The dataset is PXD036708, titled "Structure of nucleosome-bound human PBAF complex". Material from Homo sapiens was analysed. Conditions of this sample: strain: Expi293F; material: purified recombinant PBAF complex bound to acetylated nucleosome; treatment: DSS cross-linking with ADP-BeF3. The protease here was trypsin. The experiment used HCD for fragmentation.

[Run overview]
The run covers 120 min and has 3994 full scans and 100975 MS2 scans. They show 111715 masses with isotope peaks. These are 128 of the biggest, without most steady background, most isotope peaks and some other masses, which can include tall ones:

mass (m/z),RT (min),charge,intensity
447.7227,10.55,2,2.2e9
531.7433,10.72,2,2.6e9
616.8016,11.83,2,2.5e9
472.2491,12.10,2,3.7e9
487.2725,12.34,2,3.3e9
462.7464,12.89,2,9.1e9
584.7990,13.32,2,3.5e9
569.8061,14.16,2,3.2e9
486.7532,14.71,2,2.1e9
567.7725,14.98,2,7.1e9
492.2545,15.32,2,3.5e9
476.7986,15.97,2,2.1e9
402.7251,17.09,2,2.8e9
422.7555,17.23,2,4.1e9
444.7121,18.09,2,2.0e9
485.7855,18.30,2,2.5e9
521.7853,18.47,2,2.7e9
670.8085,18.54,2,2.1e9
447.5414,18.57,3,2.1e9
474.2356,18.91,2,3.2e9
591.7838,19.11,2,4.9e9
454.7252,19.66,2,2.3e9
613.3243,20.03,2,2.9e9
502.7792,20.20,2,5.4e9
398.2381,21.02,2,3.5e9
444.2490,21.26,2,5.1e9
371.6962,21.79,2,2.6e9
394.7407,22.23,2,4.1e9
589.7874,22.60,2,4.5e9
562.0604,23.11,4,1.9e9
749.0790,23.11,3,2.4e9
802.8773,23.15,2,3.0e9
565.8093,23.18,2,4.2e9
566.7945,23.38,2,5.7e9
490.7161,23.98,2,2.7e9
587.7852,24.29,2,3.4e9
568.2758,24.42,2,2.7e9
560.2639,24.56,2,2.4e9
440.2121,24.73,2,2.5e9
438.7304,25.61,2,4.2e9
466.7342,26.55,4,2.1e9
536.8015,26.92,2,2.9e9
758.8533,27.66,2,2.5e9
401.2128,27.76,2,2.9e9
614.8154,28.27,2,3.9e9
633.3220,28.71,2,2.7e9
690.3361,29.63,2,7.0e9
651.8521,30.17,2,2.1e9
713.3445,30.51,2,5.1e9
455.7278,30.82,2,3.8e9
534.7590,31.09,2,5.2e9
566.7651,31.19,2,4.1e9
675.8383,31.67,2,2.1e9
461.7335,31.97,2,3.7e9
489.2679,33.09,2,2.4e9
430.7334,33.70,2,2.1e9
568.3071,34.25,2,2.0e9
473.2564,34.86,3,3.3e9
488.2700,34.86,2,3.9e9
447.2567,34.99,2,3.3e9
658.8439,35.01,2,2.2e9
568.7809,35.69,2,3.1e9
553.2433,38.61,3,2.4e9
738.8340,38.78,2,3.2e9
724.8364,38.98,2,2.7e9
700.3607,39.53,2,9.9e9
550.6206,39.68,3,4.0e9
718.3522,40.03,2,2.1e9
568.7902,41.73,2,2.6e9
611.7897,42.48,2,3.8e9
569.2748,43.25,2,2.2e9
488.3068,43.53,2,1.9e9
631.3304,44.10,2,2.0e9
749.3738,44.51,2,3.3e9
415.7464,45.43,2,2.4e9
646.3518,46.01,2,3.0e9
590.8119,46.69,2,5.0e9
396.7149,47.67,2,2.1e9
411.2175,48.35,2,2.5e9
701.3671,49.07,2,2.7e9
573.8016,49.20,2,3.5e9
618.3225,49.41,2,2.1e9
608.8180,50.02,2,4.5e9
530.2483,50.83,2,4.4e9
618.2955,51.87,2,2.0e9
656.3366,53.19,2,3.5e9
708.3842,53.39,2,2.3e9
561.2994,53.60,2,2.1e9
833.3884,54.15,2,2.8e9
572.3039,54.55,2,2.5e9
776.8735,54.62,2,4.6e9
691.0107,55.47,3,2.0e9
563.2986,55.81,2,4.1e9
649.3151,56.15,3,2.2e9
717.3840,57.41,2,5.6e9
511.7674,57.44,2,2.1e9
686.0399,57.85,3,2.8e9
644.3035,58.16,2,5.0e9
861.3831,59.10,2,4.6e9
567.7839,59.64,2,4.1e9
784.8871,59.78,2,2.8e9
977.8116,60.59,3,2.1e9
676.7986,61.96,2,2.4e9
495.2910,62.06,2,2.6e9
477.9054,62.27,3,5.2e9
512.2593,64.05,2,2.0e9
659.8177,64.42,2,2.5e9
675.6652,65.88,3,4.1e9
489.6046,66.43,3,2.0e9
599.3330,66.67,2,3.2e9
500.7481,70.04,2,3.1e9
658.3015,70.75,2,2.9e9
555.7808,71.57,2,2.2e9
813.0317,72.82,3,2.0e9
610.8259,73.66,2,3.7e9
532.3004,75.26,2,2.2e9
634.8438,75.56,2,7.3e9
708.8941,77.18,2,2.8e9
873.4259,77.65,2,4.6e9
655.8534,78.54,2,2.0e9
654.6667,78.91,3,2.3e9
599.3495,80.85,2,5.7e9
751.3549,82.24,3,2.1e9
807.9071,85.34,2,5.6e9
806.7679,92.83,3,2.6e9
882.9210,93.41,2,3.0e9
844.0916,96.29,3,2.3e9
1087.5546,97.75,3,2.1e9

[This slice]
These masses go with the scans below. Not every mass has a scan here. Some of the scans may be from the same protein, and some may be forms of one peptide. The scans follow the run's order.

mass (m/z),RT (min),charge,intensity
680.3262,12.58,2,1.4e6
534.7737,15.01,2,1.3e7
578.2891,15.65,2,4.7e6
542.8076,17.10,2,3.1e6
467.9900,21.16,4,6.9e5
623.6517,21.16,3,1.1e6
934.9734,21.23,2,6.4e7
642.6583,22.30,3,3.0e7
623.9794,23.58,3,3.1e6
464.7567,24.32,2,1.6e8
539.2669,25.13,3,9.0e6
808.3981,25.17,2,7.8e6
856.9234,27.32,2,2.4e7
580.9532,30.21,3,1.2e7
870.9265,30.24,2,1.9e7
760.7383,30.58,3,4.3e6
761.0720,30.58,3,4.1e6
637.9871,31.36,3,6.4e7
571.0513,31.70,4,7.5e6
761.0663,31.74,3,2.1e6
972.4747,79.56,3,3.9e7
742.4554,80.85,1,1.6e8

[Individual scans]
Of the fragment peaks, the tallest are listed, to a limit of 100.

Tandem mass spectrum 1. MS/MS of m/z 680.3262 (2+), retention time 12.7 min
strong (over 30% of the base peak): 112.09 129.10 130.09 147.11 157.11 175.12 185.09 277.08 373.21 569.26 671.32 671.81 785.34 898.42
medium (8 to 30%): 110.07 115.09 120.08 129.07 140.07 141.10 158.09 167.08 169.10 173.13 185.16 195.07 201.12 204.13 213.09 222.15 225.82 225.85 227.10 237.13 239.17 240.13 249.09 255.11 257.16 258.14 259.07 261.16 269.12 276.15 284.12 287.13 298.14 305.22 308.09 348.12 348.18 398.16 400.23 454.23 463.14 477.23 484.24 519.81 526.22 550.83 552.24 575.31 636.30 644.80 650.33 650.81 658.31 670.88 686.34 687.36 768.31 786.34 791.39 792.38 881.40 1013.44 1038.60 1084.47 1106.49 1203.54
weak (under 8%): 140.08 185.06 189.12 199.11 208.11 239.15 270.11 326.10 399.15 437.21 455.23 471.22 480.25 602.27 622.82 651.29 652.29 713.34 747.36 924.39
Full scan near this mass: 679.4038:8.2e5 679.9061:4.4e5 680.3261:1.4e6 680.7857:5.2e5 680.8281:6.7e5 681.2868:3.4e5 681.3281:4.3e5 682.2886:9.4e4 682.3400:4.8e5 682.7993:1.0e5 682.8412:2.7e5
Best match: RPAEDTDRETVA
Certainty: 0.99
Source protein: AT-rich interactive domain-containing protein 2 (ARID2, Q68CP9)
Peak assignments:
112.09 imm(R-NH3)
189.12 y2
237.13 b2-NH3
298.14 internal PAE
437.21 b4-NH3
454.23 b4
471.22 b8^2+
552.24 b5-NH3
569.26 b5
575.31 y5
602.27 y11^2+
652.29 b6-H2O
671.32 prec-H2O^2+
671.81 prec-NH3^2+
768.31 b7-NH3
785.34 b7
791.39 y7
1106.49 y10
1203.54 y11

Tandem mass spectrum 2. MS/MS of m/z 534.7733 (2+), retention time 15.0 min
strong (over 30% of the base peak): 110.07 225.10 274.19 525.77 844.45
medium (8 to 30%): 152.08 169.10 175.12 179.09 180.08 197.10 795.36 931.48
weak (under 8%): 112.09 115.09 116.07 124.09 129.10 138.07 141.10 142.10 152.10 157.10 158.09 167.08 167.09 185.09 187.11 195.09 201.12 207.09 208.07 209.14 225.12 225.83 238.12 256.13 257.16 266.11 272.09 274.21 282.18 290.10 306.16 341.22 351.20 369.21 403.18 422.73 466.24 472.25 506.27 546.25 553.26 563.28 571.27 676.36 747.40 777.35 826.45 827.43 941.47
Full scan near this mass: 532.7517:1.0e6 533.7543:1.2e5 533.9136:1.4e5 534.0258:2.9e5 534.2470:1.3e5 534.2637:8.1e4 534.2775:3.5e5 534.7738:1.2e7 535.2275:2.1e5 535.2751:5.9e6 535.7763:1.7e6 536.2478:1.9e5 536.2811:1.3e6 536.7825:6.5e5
Best match: HSPALSSDVR
Certainty: 0.99
Source protein: AT-rich interactive domain-containing protein 2 (ARID2, Q68CP9)
Peak assignments:
110.07 imm(H)
112.09 imm(R-NH3)
141.10 internal PA-CO
157.10 internal SP-CO
158.09 y1-NH3
167.08 internal SP-H2O
169.10 internal PA
175.12 y1
185.09 internal SP
197.10 a2
201.12 internal LS
207.09 b2-H2O
225.10 b2
238.12 internal SPA-H2O
256.13 internal SPA
257.16 y2-NH3
272.09 internal SSD-H2O
274.19 y2
282.18 internal PAL
290.10 internal SSD
369.21 internal SPAL
403.18 internal LSSD
422.73 y8^2+
466.24 y9^2+
506.27 b5
525.77 prec-H2O^2+
546.25 y5-NH3
563.28 y5
571.27 internal PALSSD
676.36 y6
747.40 y7
777.35 b8-H2O
795.36 b8
826.45 y8-H2O
827.43 y8-NH3
844.45 y8
931.48 y9

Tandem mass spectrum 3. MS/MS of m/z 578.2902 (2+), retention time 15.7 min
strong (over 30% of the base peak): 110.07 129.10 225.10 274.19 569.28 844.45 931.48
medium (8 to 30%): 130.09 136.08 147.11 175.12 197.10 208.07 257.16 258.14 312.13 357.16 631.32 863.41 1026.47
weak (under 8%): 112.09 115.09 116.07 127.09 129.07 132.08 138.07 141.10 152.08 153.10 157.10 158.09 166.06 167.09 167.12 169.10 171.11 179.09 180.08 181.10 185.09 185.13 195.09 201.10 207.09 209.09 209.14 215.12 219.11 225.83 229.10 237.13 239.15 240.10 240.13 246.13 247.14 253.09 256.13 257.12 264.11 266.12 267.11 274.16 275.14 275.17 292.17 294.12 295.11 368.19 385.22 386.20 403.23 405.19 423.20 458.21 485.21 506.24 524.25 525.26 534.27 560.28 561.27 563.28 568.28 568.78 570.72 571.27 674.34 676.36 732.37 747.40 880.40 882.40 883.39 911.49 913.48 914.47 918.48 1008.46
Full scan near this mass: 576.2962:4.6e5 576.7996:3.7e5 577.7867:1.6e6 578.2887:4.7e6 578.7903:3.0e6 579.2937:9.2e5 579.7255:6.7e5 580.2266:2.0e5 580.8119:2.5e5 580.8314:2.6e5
Compared with scan 2, the neutral mass is about 87.03 Da heavier. Recurring here: that scan's y1, y2, y5, y6, y7, y8 and y9. Shifted by that mass: scan 2's b2 to 312.13 (b3 here), b8 to 882.40 (b9 here).
Best match: SHSPALSSDVR
Certainty: 0.99
Source protein: AT-rich interactive domain-containing protein 2 (ARID2, Q68CP9)
Peak assignments:
110.07 imm(H)
112.09 imm(R-NH3)
141.10 internal PA-CO
157.10 internal SP-CO
158.09 y1-NH3
169.10 internal PA
175.12 y1
185.09 internal SP
185.13 internal AL
197.10 a2
207.09 b2-H2O
225.10 b2
256.13 internal SPA
257.16 y2-NH3
274.19 y2
294.12 b3-H2O
312.13 b3
563.28 y5
569.28 prec-H2O^2+
571.27 internal PALSSD
676.36 y6
747.40 y7
844.45 y8
882.40 b9
913.48 y9-H2O
931.48 y9

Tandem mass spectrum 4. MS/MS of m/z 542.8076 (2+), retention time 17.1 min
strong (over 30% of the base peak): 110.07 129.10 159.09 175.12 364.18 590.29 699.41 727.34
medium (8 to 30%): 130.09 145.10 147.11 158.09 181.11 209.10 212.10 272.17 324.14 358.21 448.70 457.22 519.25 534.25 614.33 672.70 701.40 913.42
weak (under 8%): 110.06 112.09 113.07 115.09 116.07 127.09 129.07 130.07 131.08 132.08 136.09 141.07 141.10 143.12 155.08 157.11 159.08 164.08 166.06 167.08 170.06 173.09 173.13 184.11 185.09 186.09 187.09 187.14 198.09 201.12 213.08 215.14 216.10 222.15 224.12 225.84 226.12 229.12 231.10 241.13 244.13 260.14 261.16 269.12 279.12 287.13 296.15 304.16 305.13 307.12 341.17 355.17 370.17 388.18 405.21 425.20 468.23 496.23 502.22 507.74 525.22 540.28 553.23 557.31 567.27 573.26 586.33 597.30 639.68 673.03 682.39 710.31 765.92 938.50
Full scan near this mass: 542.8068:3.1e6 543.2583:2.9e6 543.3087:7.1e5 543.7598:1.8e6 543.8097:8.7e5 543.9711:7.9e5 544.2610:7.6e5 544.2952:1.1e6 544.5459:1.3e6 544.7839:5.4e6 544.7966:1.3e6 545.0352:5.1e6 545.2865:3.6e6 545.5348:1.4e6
Best match: RETVAGIPNK
Certainty: 0.75
Source protein: AT-rich interactive domain-containing protein 2 (ARID2, Q68CP9), if the peptide is right
Peak assignments:
112.09 imm(R-NH3)
129.10 y1-H2O
130.09 y1-NH3
147.11 y1
244.13 y2-NH3
261.16 y2
269.12 b2-NH3
358.21 y3
370.17 b3-NH3
540.28 b5-NH3
557.31 b5
586.33 a6
597.30 b6-NH3
614.33 b6
938.50 b9

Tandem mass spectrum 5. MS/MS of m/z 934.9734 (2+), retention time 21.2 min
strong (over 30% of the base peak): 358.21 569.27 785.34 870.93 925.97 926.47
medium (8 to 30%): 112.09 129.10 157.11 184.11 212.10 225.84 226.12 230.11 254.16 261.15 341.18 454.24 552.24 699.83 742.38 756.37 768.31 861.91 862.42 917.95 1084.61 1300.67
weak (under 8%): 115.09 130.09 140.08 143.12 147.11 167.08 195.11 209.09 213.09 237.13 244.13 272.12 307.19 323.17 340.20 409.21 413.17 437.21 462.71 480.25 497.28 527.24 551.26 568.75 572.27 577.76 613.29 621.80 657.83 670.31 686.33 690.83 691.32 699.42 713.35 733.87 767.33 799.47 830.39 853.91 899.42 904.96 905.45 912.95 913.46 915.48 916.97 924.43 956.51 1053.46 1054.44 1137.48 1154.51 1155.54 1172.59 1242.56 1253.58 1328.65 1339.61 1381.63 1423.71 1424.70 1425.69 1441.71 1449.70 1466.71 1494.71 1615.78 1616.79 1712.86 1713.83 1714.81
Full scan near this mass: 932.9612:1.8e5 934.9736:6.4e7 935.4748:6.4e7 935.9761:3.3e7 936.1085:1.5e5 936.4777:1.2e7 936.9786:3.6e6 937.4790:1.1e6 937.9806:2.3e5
Compared with scan 1, this peptide measures about 509.29 Da heavier. Recurring here: that scan's b4, b5 and b7. Shifted by that mass: that scan's y5 to 1084.61 (y10 here), y7 to 1300.67 (y12 here), y10 to 1615.78 (y15 here), y11 to 1712.86 (y16 here).
Best match: RPAEDTDRETVAGIPNK
Certainty: 0.99
Source protein: AT-rich interactive domain-containing protein 2 (ARID2, Q68CP9)
Peak assignments:
112.09 imm(R-NH3)
129.10 y1-H2O
130.09 y1-NH3
147.11 y1
184.11 internal PN-CO
212.10 internal PN
237.13 b2-NH3
244.13 y2-NH3
254.16 b2
261.15 y2
307.19 b3-H2O
340.20 y3-H2O
341.18 y3-NH3
358.21 y3
413.17 internal PAED
437.21 b4-NH3
454.24 b4
462.71 b8-NH3^2+
527.24 b9-NH3^2+
551.26 b5-H2O
552.24 b5-NH3
569.27 b5
577.76 b10-NH3^2+
670.31 b6
690.83 b13-H2O^2+
691.32 b13-NH3^2+
699.83 b13^2+
756.37 b14^2+
767.33 b7-H2O
768.31 b7-NH3
785.34 b7
799.47 y8
861.91 b16^2+
924.43 b8-NH3
925.97 prec-H2O^2+
926.47 prec-NH3^2+
1053.46 b9-NH3
1084.61 y10
1154.51 b10-NH3
1253.58 b11-NH3
1300.67 y12
1381.63 b13-NH3
1494.71 b14-NH3
1615.78 y15
1616.79 y15 iso1
1712.86 y16

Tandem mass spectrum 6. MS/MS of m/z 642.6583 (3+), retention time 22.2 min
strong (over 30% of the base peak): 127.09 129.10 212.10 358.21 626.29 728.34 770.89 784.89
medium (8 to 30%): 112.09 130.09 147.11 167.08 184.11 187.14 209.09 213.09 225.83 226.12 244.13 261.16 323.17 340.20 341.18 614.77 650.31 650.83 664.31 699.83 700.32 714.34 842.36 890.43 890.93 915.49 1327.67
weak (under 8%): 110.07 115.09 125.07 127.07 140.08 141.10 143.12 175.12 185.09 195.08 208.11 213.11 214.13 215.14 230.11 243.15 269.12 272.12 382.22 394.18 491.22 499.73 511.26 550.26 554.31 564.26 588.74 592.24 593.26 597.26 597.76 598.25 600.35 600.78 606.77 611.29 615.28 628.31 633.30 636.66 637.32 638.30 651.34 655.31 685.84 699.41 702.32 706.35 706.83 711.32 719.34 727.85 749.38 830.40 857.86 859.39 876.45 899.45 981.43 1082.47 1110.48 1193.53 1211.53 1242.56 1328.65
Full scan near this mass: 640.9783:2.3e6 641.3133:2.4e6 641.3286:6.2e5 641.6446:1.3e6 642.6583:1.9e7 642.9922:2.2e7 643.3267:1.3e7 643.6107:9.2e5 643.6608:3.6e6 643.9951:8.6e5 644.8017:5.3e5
Compared with scan 5, this peptide measures about 57.02 Da heavier. The peaks in common include scan 5's y1, y2 and y3. Shifted by that mass, divided by the ion's charge: scan 5's b4 to 511.26, b5 to 626.29, b7 to 842.36, b13^2+ to 728.34, b14^2+ to 784.89.
Best match: [Carbamidomethyl]-RPAEDTDRETVAGIPNK
Certainty: 0.75
Source protein: AT-rich interactive domain-containing protein 2 (ARID2, Q68CP9), if the peptide is right
Peak assignments:
112.09 imm(R-NH3)
129.10 y1-H2O
130.09 y1-NH3
147.11 y1
184.11 internal PN-CO
212.10 internal PN
214.13 b1
243.15 y2-H2O
244.13 y2-NH3
261.16 y2
340.20 y3-H2O
341.18 y3-NH3
358.21 y3
382.22 b3
491.22 b8-NH3^2+
499.73 b8^2+
511.26 b4
564.26 b9^2+
626.29 b5
636.66 prec-H2O^3+
655.31 b11-H2O^2+
664.31 b11^2+
699.83 b12^2+
719.34 b13-H2O^2+
728.34 b13^2+
784.89 b14^2+
842.36 b7
890.43 b16^2+
890.93 b16^2+ iso1
981.43 b8-NH3
1110.48 b9-NH3
1211.53 b10-NH3

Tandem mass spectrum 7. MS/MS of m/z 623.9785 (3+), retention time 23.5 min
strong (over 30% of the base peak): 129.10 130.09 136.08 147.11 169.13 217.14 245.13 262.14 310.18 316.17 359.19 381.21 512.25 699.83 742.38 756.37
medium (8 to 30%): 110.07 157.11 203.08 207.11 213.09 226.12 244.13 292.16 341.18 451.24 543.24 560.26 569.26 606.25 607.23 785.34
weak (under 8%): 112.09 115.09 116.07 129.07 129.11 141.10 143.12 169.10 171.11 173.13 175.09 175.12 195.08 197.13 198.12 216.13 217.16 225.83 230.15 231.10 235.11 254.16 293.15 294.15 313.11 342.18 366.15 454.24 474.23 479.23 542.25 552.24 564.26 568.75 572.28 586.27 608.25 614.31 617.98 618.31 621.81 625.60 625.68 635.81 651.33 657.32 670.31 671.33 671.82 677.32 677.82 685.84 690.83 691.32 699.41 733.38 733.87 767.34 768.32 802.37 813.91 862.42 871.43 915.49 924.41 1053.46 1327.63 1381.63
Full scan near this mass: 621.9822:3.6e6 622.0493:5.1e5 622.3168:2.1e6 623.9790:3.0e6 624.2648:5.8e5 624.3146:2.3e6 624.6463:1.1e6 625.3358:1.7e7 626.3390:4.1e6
Against scan 5, this peptide measures about 0.98 Da heavier. Shared peaks include that scan's b2, b4, b5, b6, b7, b13^2+, b14^2+ and y1. Moved by the same mass, divided by the ion's charge: that scan's b16^2+ to 862.42, y2 to 262.14, y3 to 359.19.
Best match: RPAEDTDRETVAGIPN[Deamidated]K
Certainty: 0.99
Source protein: AT-rich interactive domain-containing protein 2 (ARID2, Q68CP9)
Peak assignments:
112.09 imm(R-NH3)
129.10 y1-H2O
129.11 a1
130.09 y1-NH3
147.11 y1
244.13 y2-H2O
254.16 b2
262.14 y2
341.18 y3-H2O
359.19 y3
454.24 b4
552.24 b5-NH3
569.26 b5
586.27 b10^2+
617.98 prec-H2O^3+
618.31 prec-NH3^3+
635.81 b11^2+
651.33 y12^2+
670.31 b6
671.33 b12^2+
690.83 b13-H2O^2+
691.32 b13-NH3^2+
699.41 y7
699.83 b13^2+
756.37 b14^2+
767.34 b7-H2O
768.32 b7-NH3
785.34 b7
862.42 b16^2+
924.41 b8-NH3
1053.46 b9-NH3
1381.63 b13-NH3

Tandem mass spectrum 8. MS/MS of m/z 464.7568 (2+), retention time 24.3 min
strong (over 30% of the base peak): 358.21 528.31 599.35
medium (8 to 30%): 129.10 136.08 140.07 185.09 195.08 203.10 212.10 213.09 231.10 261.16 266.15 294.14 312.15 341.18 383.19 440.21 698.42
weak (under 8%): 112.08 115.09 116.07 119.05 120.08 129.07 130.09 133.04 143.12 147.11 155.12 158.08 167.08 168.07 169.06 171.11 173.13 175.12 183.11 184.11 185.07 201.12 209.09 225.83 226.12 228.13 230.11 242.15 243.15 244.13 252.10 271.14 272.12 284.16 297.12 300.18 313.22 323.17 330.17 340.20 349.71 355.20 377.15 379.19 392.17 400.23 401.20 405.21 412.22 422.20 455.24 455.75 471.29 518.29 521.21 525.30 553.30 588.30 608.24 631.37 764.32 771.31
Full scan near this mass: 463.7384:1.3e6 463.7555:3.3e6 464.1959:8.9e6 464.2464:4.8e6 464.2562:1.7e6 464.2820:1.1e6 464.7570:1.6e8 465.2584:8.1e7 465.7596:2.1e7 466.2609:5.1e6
Relative to scan 5, the neutral mass is about 940.43 Da lighter. The peaks in common include scan 5's y1, y2 and y3.
Best match: ETVAGIPNK
Certainty: 0.99
Source protein: AT-rich interactive domain-containing protein 2 (ARID2, Q68CP9)
Peak assignments:
129.07 internal AG
129.10 y1-H2O
130.09 y1-NH3
143.12 internal VA-CO
147.11 y1
171.11 internal VA
173.13 internal TV-CO
183.11 internal TV-H2O
184.11 internal PN-CO
201.12 internal TV
203.10 a2
212.10 internal PN
213.09 b2-H2O
228.13 internal VAG
231.10 b2
242.15 internal AGI
243.15 y2-H2O
244.13 y2-NH3
261.16 y2
300.18 y6^2+
312.15 b3-H2O
330.17 b3
340.20 y3-H2O
341.18 y3-NH3
349.71 y7^2+
358.21 y3
383.19 b4-H2O
400.23 y8^2+
401.20 b4
440.21 b5-H2O
455.75 prec-H2O^2+
471.29 y4
528.31 y5
553.30 b6-H2O
599.35 y6
698.42 y7

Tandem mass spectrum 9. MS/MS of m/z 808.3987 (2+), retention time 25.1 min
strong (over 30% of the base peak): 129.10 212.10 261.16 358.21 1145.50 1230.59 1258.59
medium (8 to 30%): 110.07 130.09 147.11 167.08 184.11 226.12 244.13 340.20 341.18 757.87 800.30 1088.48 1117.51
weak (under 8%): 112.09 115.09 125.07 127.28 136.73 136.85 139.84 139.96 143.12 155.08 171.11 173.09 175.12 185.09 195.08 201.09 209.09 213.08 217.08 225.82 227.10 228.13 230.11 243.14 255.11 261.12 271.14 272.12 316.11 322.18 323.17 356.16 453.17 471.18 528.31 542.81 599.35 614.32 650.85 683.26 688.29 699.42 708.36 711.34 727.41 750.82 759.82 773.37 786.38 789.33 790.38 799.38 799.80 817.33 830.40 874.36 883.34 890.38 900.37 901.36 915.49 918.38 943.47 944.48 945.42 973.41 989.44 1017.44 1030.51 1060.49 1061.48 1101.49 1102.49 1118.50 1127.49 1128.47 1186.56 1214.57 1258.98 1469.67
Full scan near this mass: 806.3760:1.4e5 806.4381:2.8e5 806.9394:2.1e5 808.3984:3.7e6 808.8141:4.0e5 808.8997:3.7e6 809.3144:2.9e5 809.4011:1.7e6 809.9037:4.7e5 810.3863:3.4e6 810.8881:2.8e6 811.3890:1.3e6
Compared with scan 5, this peptide measures about 253.15 Da lighter. Recurring here: scan 5's y1, y2 and y3. Moved by the same mass: that scan's b4 to 201.09 (b2 here), b5 to 316.11 (b3 here).
Best match: AEDTDRETVAGIPNK
Certainty: 0.99
Source protein: AT-rich interactive domain-containing protein 2 (ARID2, Q68CP9)
Peak assignments:
112.09 imm(R-NH3)
129.10 y1-H2O
130.09 y1-NH3
143.12 internal VA-CO
147.11 y1
171.11 internal VA
173.09 a2
184.11 internal PN-CO
201.09 b2
212.10 internal PN
217.08 internal DT
228.13 internal VAG
243.14 y2-H2O
244.13 y2-NH3
261.16 y2
316.11 b3
340.20 y3-H2O
341.18 y3-NH3
358.21 y3
528.31 y5
542.81 y10^2+
599.35 y6
650.85 y12^2+
688.29 b6
708.36 y13^2+
789.33 a7
817.33 b7
890.38 a8
900.37 b8-H2O
918.38 b8
989.44 a9
1017.44 b9
1060.49 a10
1088.48 b10
1117.51 a11
1127.49 b11-H2O
1128.47 b11-NH3
1145.50 b11
1230.59 a12
1258.59 b12
1469.67 b14

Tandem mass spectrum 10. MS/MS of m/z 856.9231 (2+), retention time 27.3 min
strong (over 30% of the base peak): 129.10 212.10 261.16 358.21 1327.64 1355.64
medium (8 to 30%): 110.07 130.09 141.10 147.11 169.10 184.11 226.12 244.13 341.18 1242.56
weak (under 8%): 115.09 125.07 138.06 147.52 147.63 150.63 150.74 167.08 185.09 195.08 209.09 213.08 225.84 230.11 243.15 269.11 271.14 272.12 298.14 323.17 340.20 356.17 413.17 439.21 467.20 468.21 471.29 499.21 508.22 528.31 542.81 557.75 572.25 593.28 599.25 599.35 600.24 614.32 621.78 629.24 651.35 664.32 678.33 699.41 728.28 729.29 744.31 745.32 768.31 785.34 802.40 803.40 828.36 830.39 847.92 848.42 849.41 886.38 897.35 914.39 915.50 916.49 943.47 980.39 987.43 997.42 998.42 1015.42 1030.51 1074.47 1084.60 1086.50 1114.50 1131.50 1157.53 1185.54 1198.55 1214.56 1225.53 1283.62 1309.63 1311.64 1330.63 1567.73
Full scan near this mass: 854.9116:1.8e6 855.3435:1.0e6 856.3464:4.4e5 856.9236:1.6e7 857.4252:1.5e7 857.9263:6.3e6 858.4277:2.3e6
Relative to scan 9, this peptide measures about 97.05 Da heavier. Recurring here: that scan's y1, y2, y3, y5, y6 and y10^2+. Shifted by that mass: scan 9's b2 to 298.14 (b3 here), b3 to 413.17 (b4 here), b6 to 785.34 (b7 here), b7 to 914.39 (b8 here), b8 to 1015.42 (b9 here).
Best match: PAEDTDRETVAGIPNK
Certainty: 0.99
Source protein: AT-rich interactive domain-containing protein 2 (ARID2, Q68CP9)
Peak assignments:
129.10 y1-H2O
130.09 y1-NH3
141.10 a2
147.11 y1
169.10 b2
184.11 internal PN-CO
212.10 internal PN
243.15 y2-H2O
244.13 y2-NH3
261.16 y2
298.14 b3
340.20 y3-H2O
341.18 y3-NH3
358.21 y3
413.17 b4
471.29 y4
499.21 b9-H2O^2+
508.22 b9^2+
528.31 y5
542.81 y10^2+
557.75 b10^2+
593.28 b11^2+
599.35 y6
621.78 b12^2+
629.24 b6
678.33 b13^2+
768.31 b7-NH3
785.34 b7
847.92 prec-H2O^2+
848.42 prec-NH3^2+
886.38 a8
897.35 b8-NH3
914.39 b8
987.43 a9
997.42 b9-H2O
1015.42 b9
1084.60 y10
1086.50 a10
1114.50 b10
1185.54 b11
1214.56 a12
1225.53 b12-NH3
1242.56 b12
1327.64 a13
1355.64 b13

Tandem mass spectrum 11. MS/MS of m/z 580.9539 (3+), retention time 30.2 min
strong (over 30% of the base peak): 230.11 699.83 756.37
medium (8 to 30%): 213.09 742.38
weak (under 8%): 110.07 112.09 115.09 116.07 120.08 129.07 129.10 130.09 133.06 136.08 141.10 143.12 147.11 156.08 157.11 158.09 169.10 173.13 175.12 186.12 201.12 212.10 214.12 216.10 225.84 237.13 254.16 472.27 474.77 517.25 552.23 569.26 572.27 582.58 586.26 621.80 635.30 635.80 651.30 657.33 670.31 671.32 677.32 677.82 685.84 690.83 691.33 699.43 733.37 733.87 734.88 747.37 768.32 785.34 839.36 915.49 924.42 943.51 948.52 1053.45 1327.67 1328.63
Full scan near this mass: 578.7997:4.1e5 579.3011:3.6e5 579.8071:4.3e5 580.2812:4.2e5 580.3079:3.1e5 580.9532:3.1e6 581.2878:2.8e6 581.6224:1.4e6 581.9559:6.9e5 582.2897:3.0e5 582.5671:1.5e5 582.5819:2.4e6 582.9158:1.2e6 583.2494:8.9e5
Relative to scan 5, this peptide measures about 128.09 Da lighter. Shared peaks include scan 5's b2, b5, b7, b13^2+ and b14^2+. Moved by the same mass: scan 5's y2 to 133.06 (y1 here), y3 to 230.11 (y2 here).
Best match: RPAEDTDRETVAGIPN
Certainty: 0.99
Source protein: AT-rich interactive domain-containing protein 2 (ARID2, Q68CP9)
Peak assignments:
112.09 imm(R-NH3)
129.07 internal AG
133.06 y1
141.10 internal PA-CO
169.10 internal PA
173.13 internal TV-CO
201.12 internal TV
212.10 y2-H2O
213.09 y2-NH3
230.11 y2
237.13 b2-NH3
254.16 b2
569.26 b5
635.30 y12-H2O^2+
635.80 b11^2+
671.32 b12^2+
690.83 b13-H2O^2+
691.33 b13-NH3^2+
699.83 b13^2+
747.37 b14-H2O^2+
756.37 b14^2+
768.32 b7-NH3
785.34 b7
924.42 b8-NH3
1053.45 b9-NH3

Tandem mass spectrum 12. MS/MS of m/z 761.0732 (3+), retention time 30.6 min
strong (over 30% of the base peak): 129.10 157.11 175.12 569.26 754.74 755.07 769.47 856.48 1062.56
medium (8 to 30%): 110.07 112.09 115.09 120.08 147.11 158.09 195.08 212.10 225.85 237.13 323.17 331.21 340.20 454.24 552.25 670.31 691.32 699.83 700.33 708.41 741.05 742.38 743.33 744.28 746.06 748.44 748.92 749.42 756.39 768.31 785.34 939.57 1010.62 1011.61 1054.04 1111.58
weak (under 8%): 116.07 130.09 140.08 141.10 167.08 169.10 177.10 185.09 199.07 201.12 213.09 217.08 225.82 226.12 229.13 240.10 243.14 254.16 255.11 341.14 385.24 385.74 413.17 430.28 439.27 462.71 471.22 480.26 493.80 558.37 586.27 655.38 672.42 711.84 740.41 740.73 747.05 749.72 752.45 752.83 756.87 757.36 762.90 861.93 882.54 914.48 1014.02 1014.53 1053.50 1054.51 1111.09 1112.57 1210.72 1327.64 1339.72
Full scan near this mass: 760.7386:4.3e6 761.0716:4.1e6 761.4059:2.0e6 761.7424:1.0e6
Best match: RPAEDTDRETVAGIPNKVGVR as its M+1 isotope
Certainty: 0.99
Source protein: AT-rich interactive domain-containing protein 2 (ARID2, Q68CP9)
Peak assignments:
112.09 imm(R-NH3)
141.10 internal PA-CO
157.11 y1-H2O
158.09 y1-NH3
169.10 internal PA
175.12 y1
199.07 internal DT-H2O
201.12 internal TV
212.10 internal PN
217.08 internal DT
237.13 b2-NH3
243.14 internal NK
254.16 b2
331.21 y3
340.20 internal PNK
385.24 y7^2+
385.74 y7^2+ iso1
413.17 internal PAED
430.28 y4
439.27 internal PNKV
454.24 b4
462.71 b8-NH3^2+
471.22 b8^2+
552.25 b5-NH3
558.37 y5
569.26 b5
586.27 b10^2+
655.38 y6-NH3
670.31 b6
672.42 y6
691.32 b13-NH3^2+
699.83 b13^2+
700.33 b13^2+ iso1
748.44 y14^2+
752.45 y7-NH3
754.74 prec-H2O^3+
755.07 prec-NH3^3+
756.39 b14^2+
768.31 b7-NH3
769.47 y7
785.34 b7
856.48 y16^2+
861.93 b16^2+
882.54 y8
939.57 y9
1010.62 y10
1014.02 y19^2+
1054.04 y20-NH3^2+
1062.56 y20^2+
1210.72 y12

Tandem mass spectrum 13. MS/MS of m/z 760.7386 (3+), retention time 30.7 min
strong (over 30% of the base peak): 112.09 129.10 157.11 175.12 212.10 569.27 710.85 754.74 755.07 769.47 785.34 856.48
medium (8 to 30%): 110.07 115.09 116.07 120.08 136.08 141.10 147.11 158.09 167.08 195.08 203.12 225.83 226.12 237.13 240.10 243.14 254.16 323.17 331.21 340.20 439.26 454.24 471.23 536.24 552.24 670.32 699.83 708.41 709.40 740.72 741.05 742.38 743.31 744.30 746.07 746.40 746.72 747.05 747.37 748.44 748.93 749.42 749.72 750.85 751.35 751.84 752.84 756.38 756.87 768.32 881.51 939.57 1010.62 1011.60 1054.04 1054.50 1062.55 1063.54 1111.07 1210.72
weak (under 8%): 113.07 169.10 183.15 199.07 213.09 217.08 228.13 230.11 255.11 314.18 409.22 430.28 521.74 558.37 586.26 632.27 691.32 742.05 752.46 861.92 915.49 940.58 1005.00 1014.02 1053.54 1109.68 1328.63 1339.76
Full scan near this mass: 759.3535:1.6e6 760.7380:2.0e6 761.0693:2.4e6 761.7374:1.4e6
Compared with scan 5, this peptide measures about 411.26 Da heavier. Shared peaks include scan 5's b2, b4, b5, b6, b7, b13^2+, b14^2+ and b16^2+. Moved by the same mass: scan 5's y1 to 558.37 (y5 here), y3 to 769.47 (y7 here), y8 to 1210.72 (y12 here).
Best match: RPAEDTDRETVAGIPNKVGVR
Certainty: 0.99
Source protein: AT-rich interactive domain-containing protein 2 (ARID2, Q68CP9)
Peak assignments:
112.09 imm(R-NH3)
141.10 internal PA-CO
157.11 y1-H2O
158.09 y1-NH3
169.10 internal PA
175.12 y1
199.07 internal DT-H2O
212.10 internal PN
217.08 internal DT
228.13 internal VAG
237.13 b2-NH3
243.14 internal NK
254.16 b2
314.18 y3-NH3
331.21 y3
340.20 internal PNK
430.28 y4
439.26 internal PNKV
454.24 b4
471.23 b8^2+
552.24 b5-NH3
558.37 y5
569.27 b5
586.26 b10^2+
670.32 b6
691.32 b13-NH3^2+
699.83 b13^2+
747.37 b14-H2O^2+
748.44 y14^2+
752.46 y7-NH3
754.74 prec-H2O^3+
755.07 prec-NH3^3+
756.38 b14^2+
768.32 b7-NH3
769.47 y7
785.34 b7
856.48 y16^2+
861.92 b16^2+
939.57 y9
1005.00 y19-H2O^2+
1010.62 y10
1014.02 y19^2+
1053.54 b20^2+
1054.04 y20-NH3^2+
1062.55 y20^2+
1109.68 y11
1210.72 y12
1339.76 y13

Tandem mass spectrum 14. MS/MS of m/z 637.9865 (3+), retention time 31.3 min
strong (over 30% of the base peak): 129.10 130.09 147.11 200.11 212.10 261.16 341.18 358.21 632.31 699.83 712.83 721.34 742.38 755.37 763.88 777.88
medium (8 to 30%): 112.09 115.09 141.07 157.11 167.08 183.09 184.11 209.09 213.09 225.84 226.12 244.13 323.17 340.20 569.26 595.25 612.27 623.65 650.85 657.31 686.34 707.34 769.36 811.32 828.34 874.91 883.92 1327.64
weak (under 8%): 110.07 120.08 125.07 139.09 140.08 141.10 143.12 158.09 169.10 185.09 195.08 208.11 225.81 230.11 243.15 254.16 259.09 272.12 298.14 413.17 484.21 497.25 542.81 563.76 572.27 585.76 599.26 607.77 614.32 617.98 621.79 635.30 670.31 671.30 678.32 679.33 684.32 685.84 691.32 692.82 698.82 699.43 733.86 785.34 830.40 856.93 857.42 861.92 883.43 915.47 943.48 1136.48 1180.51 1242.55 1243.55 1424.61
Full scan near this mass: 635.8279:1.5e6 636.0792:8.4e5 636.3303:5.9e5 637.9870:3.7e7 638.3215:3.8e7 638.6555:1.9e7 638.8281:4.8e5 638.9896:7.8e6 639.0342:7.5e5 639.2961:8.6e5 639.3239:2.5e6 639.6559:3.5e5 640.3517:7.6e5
Against scan 5, the neutral mass is about 43.01 Da heavier. Shared peaks include that scan's y1, y2 and y3. Moved by the same mass, divided by the ion's charge: scan 5's b4 to 497.25, b5 to 612.27, b7 to 828.34, b13^2+ to 721.34, b14^2+ to 777.88.
Best match: [Carbamyl]-RPAEDTDRETVAGIPNK
Certainty: 0.75
Source protein: AT-rich interactive domain-containing protein 2 (ARID2, Q68CP9), if the peptide is right
Peak assignments:
112.09 imm(R-NH3)
129.10 y1-H2O
130.09 y1-NH3
140.08 b2-H2O^2+
141.10 internal PA-CO
147.11 y1
169.10 internal PA
184.11 internal PN-CO
200.11 b1
212.10 internal PN
243.15 y2-H2O
244.13 y2-NH3
261.16 y2
298.14 internal PAE
340.20 y3-H2O
341.18 y3-NH3
358.21 y3
413.17 internal PAED
484.21 b8-NH3^2+
497.25 b4
542.81 y10^2+
595.25 b5-NH3
599.26 b10-NH3^2+
607.77 b10^2+
612.27 b5
632.31 prec-NH3^3+
650.85 y12^2+
657.31 b11^2+
684.32 b12-NH3^2+
692.82 b12^2+
712.83 b13-NH3^2+
721.34 b13^2+
763.88 y14-H2O^2+
769.36 b14-NH3^2+
777.88 b14^2+
811.32 b7-NH3
828.34 b7
856.93 y16^2+
874.91 b16-NH3^2+
883.43 b16^2+

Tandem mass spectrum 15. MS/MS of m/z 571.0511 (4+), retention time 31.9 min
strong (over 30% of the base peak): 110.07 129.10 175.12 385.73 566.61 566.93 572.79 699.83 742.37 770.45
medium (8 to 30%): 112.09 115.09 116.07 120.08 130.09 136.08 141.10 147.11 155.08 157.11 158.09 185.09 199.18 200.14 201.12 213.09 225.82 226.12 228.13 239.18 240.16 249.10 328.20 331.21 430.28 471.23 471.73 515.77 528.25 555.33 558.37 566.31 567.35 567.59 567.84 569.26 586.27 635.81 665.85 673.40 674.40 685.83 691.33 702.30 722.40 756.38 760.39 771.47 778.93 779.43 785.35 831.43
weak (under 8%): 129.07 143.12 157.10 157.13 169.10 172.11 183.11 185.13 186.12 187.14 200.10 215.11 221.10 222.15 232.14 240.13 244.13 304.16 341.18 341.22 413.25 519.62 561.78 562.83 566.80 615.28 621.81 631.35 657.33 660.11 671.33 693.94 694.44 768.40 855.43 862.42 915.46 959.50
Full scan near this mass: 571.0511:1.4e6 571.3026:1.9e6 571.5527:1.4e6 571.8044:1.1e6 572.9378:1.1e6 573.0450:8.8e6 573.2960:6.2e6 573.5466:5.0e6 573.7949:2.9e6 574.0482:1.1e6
Compared with scan 13, the neutral mass is about 0.98 Da heavier. Shared peaks include that scan's b8^2+, b10^2+, b13^2+, b14^2+, y1, y3, y4 and y5. Shifted by that mass, divided by the ion's charge: scan 13's b16^2+ to 862.42, y7 to 770.45.
Best match: RPAEDTDRETVAGIPN[Deamidated]KVGVR
Certainty: 0.99
Source protein: AT-rich interactive domain-containing protein 2 (ARID2, Q68CP9)
Peak assignments:
112.09 imm(R-NH3)
157.11 y1-H2O
158.09 y1-NH3
175.12 y1
228.13 internal VAG
331.21 y3
341.18 internal PN[Deamidated]K
341.22 internal VAGI
385.73 y7^2+
413.25 y4-NH3
430.28 y4
471.23 b8^2+
471.73 b8^2+ iso1
558.37 y5
566.80 prec-NH3^4+
569.26 b5
586.27 b10^2+
635.81 b11^2+
671.33 b12^2+
673.40 y6
691.33 b13-NH3^2+
699.83 b13^2+
756.38 b14^2+
770.45 y7
785.35 b7
862.42 b16^2+

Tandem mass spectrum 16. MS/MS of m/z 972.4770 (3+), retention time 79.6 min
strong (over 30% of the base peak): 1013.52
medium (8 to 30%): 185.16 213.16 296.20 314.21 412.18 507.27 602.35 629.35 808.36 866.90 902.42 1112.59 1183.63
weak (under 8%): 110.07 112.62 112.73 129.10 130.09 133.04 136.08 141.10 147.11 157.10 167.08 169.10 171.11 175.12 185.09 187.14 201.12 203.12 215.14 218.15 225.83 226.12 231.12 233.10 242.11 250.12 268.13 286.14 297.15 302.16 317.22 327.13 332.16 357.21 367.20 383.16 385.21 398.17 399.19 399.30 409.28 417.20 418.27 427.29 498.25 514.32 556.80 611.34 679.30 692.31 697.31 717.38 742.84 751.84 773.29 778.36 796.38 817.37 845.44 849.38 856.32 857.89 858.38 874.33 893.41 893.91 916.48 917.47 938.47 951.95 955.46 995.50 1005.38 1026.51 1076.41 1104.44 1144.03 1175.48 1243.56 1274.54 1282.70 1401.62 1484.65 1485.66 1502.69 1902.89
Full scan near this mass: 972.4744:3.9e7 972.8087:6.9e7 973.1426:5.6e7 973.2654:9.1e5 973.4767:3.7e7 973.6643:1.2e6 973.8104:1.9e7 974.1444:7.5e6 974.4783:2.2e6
Best match: IVTISDPNN[Deamidated]AGC[Carbamidomethyl]SATMVAVPAGADPSTVAK
Certainty: 0.50
Lower-ranked matches: IVTISDPN[Deamidated]NAGC[Carbamidomethyl]SATMVAVPAGADPSTVAK [0.45]
Source protein: AT-rich interactive domain-containing protein 2 (ARID2, Q68CP9)
Peak assignments, taking the likeliest candidate:
129.10 y1-H2O
130.09 y1-NH3
133.04 imm(C(cam))
141.10 internal PA-CO
147.11 y1
157.10 internal PS-CO
167.08 internal PS-H2O
169.10 internal PA
171.11 internal VA
185.09 internal PS
185.16 a2
187.14 internal TI-CO
201.12 y2-NH3
203.12 internal MV-CO
213.16 b2
215.14 internal TI
218.15 y2
226.12 internal PAG
231.12 internal MV
233.10 internal TM
268.13 internal PST-H2O
286.14 internal PST
296.20 b3-H2O
297.15 internal PAGA
302.16 internal MVA
314.21 b3
317.22 y3
327.13 internal DPN
332.16 internal TMV
385.21 internal PSTV
398.17 internal PNN[Deamidated]A
399.30 a4
409.28 b4-H2O
412.18 internal PAGAD
417.20 internal TISD
418.27 y4
427.29 b4
507.27 y11^2+
514.32 b5
556.80 y12^2+
602.35 y6
611.34 b6-H2O
629.35 b6
717.38 y7
845.44 y9
916.48 y10
955.46 b9
995.50 y11-H2O
1013.52 y11
1026.51 b10
1112.59 y12
1144.03 y24^2+
1183.63 y13
1243.56 b12
1282.70 y14
1401.62 b14
1484.65 b15-H2O
1485.66 b15-NH3
1502.69 b15
1902.89 b19

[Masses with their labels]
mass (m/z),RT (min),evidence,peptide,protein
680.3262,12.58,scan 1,RPAEDTDRETVA,ARID2
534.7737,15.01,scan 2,HSPALSSDVR,ARID2
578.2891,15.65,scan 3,SHSPALSSDVR,ARID2
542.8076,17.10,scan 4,RETVAGIPNK (uncertain),"ARID2, if the peptide is right"
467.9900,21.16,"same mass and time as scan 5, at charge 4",RPAEDTDRETVAGIPNK,ARID2
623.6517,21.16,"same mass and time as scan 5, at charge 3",RPAEDTDRETVAGIPNK,ARID2
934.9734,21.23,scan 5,RPAEDTDRETVAGIPNK,ARID2
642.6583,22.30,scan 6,[Carbamidomethyl]-RPAEDTDRETVAGIPNK (uncertain),"ARID2, if the peptide is right"
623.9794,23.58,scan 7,RPAEDTDRETVAGIPN[Deamidated]K,ARID2
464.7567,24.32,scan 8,ETVAGIPNK,ARID2
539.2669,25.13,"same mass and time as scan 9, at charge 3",AEDTDRETVAGIPNK,ARID2
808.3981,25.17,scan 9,AEDTDRETVAGIPNK,ARID2
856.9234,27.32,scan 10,PAEDTDRETVAGIPNK,ARID2
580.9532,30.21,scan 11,RPAEDTDRETVAGIPN,ARID2
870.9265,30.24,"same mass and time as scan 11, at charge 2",RPAEDTDRETVAGIPN,ARID2
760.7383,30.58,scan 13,RPAEDTDRETVAGIPNKVGVR,ARID2
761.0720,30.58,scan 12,RPAEDTDRETVAGIPNKVGVR as its M+1 isotope,ARID2
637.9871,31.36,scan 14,[Carbamyl]-RPAEDTDRETVAGIPNK (uncertain),"ARID2, if the peptide is right"
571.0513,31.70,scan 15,RPAEDTDRETVAGIPN[Deamidated]KVGVR,ARID2
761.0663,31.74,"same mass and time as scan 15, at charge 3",RPAEDTDRETVAGIPN[Deamidated]KVGVR,ARID2
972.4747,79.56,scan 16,IVTISDPNN[Deamidated]AGC[Carbamidomethyl]SATMVAVPAGADPSTVAK (site uncertain),ARID2
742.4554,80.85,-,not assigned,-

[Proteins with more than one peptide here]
- Scans 1, 2, 3, 5, 7, 8, 9, 10, 11, 12, 13, 15 and 16: 10 peptides of AT-rich interactive domain-containing protein 2 (ARID2, Q68CP9). These scans cover residues 1494-1504 and 1517-1567 of its 1835 residues. Scans 4, 6 and 14 may belong here too.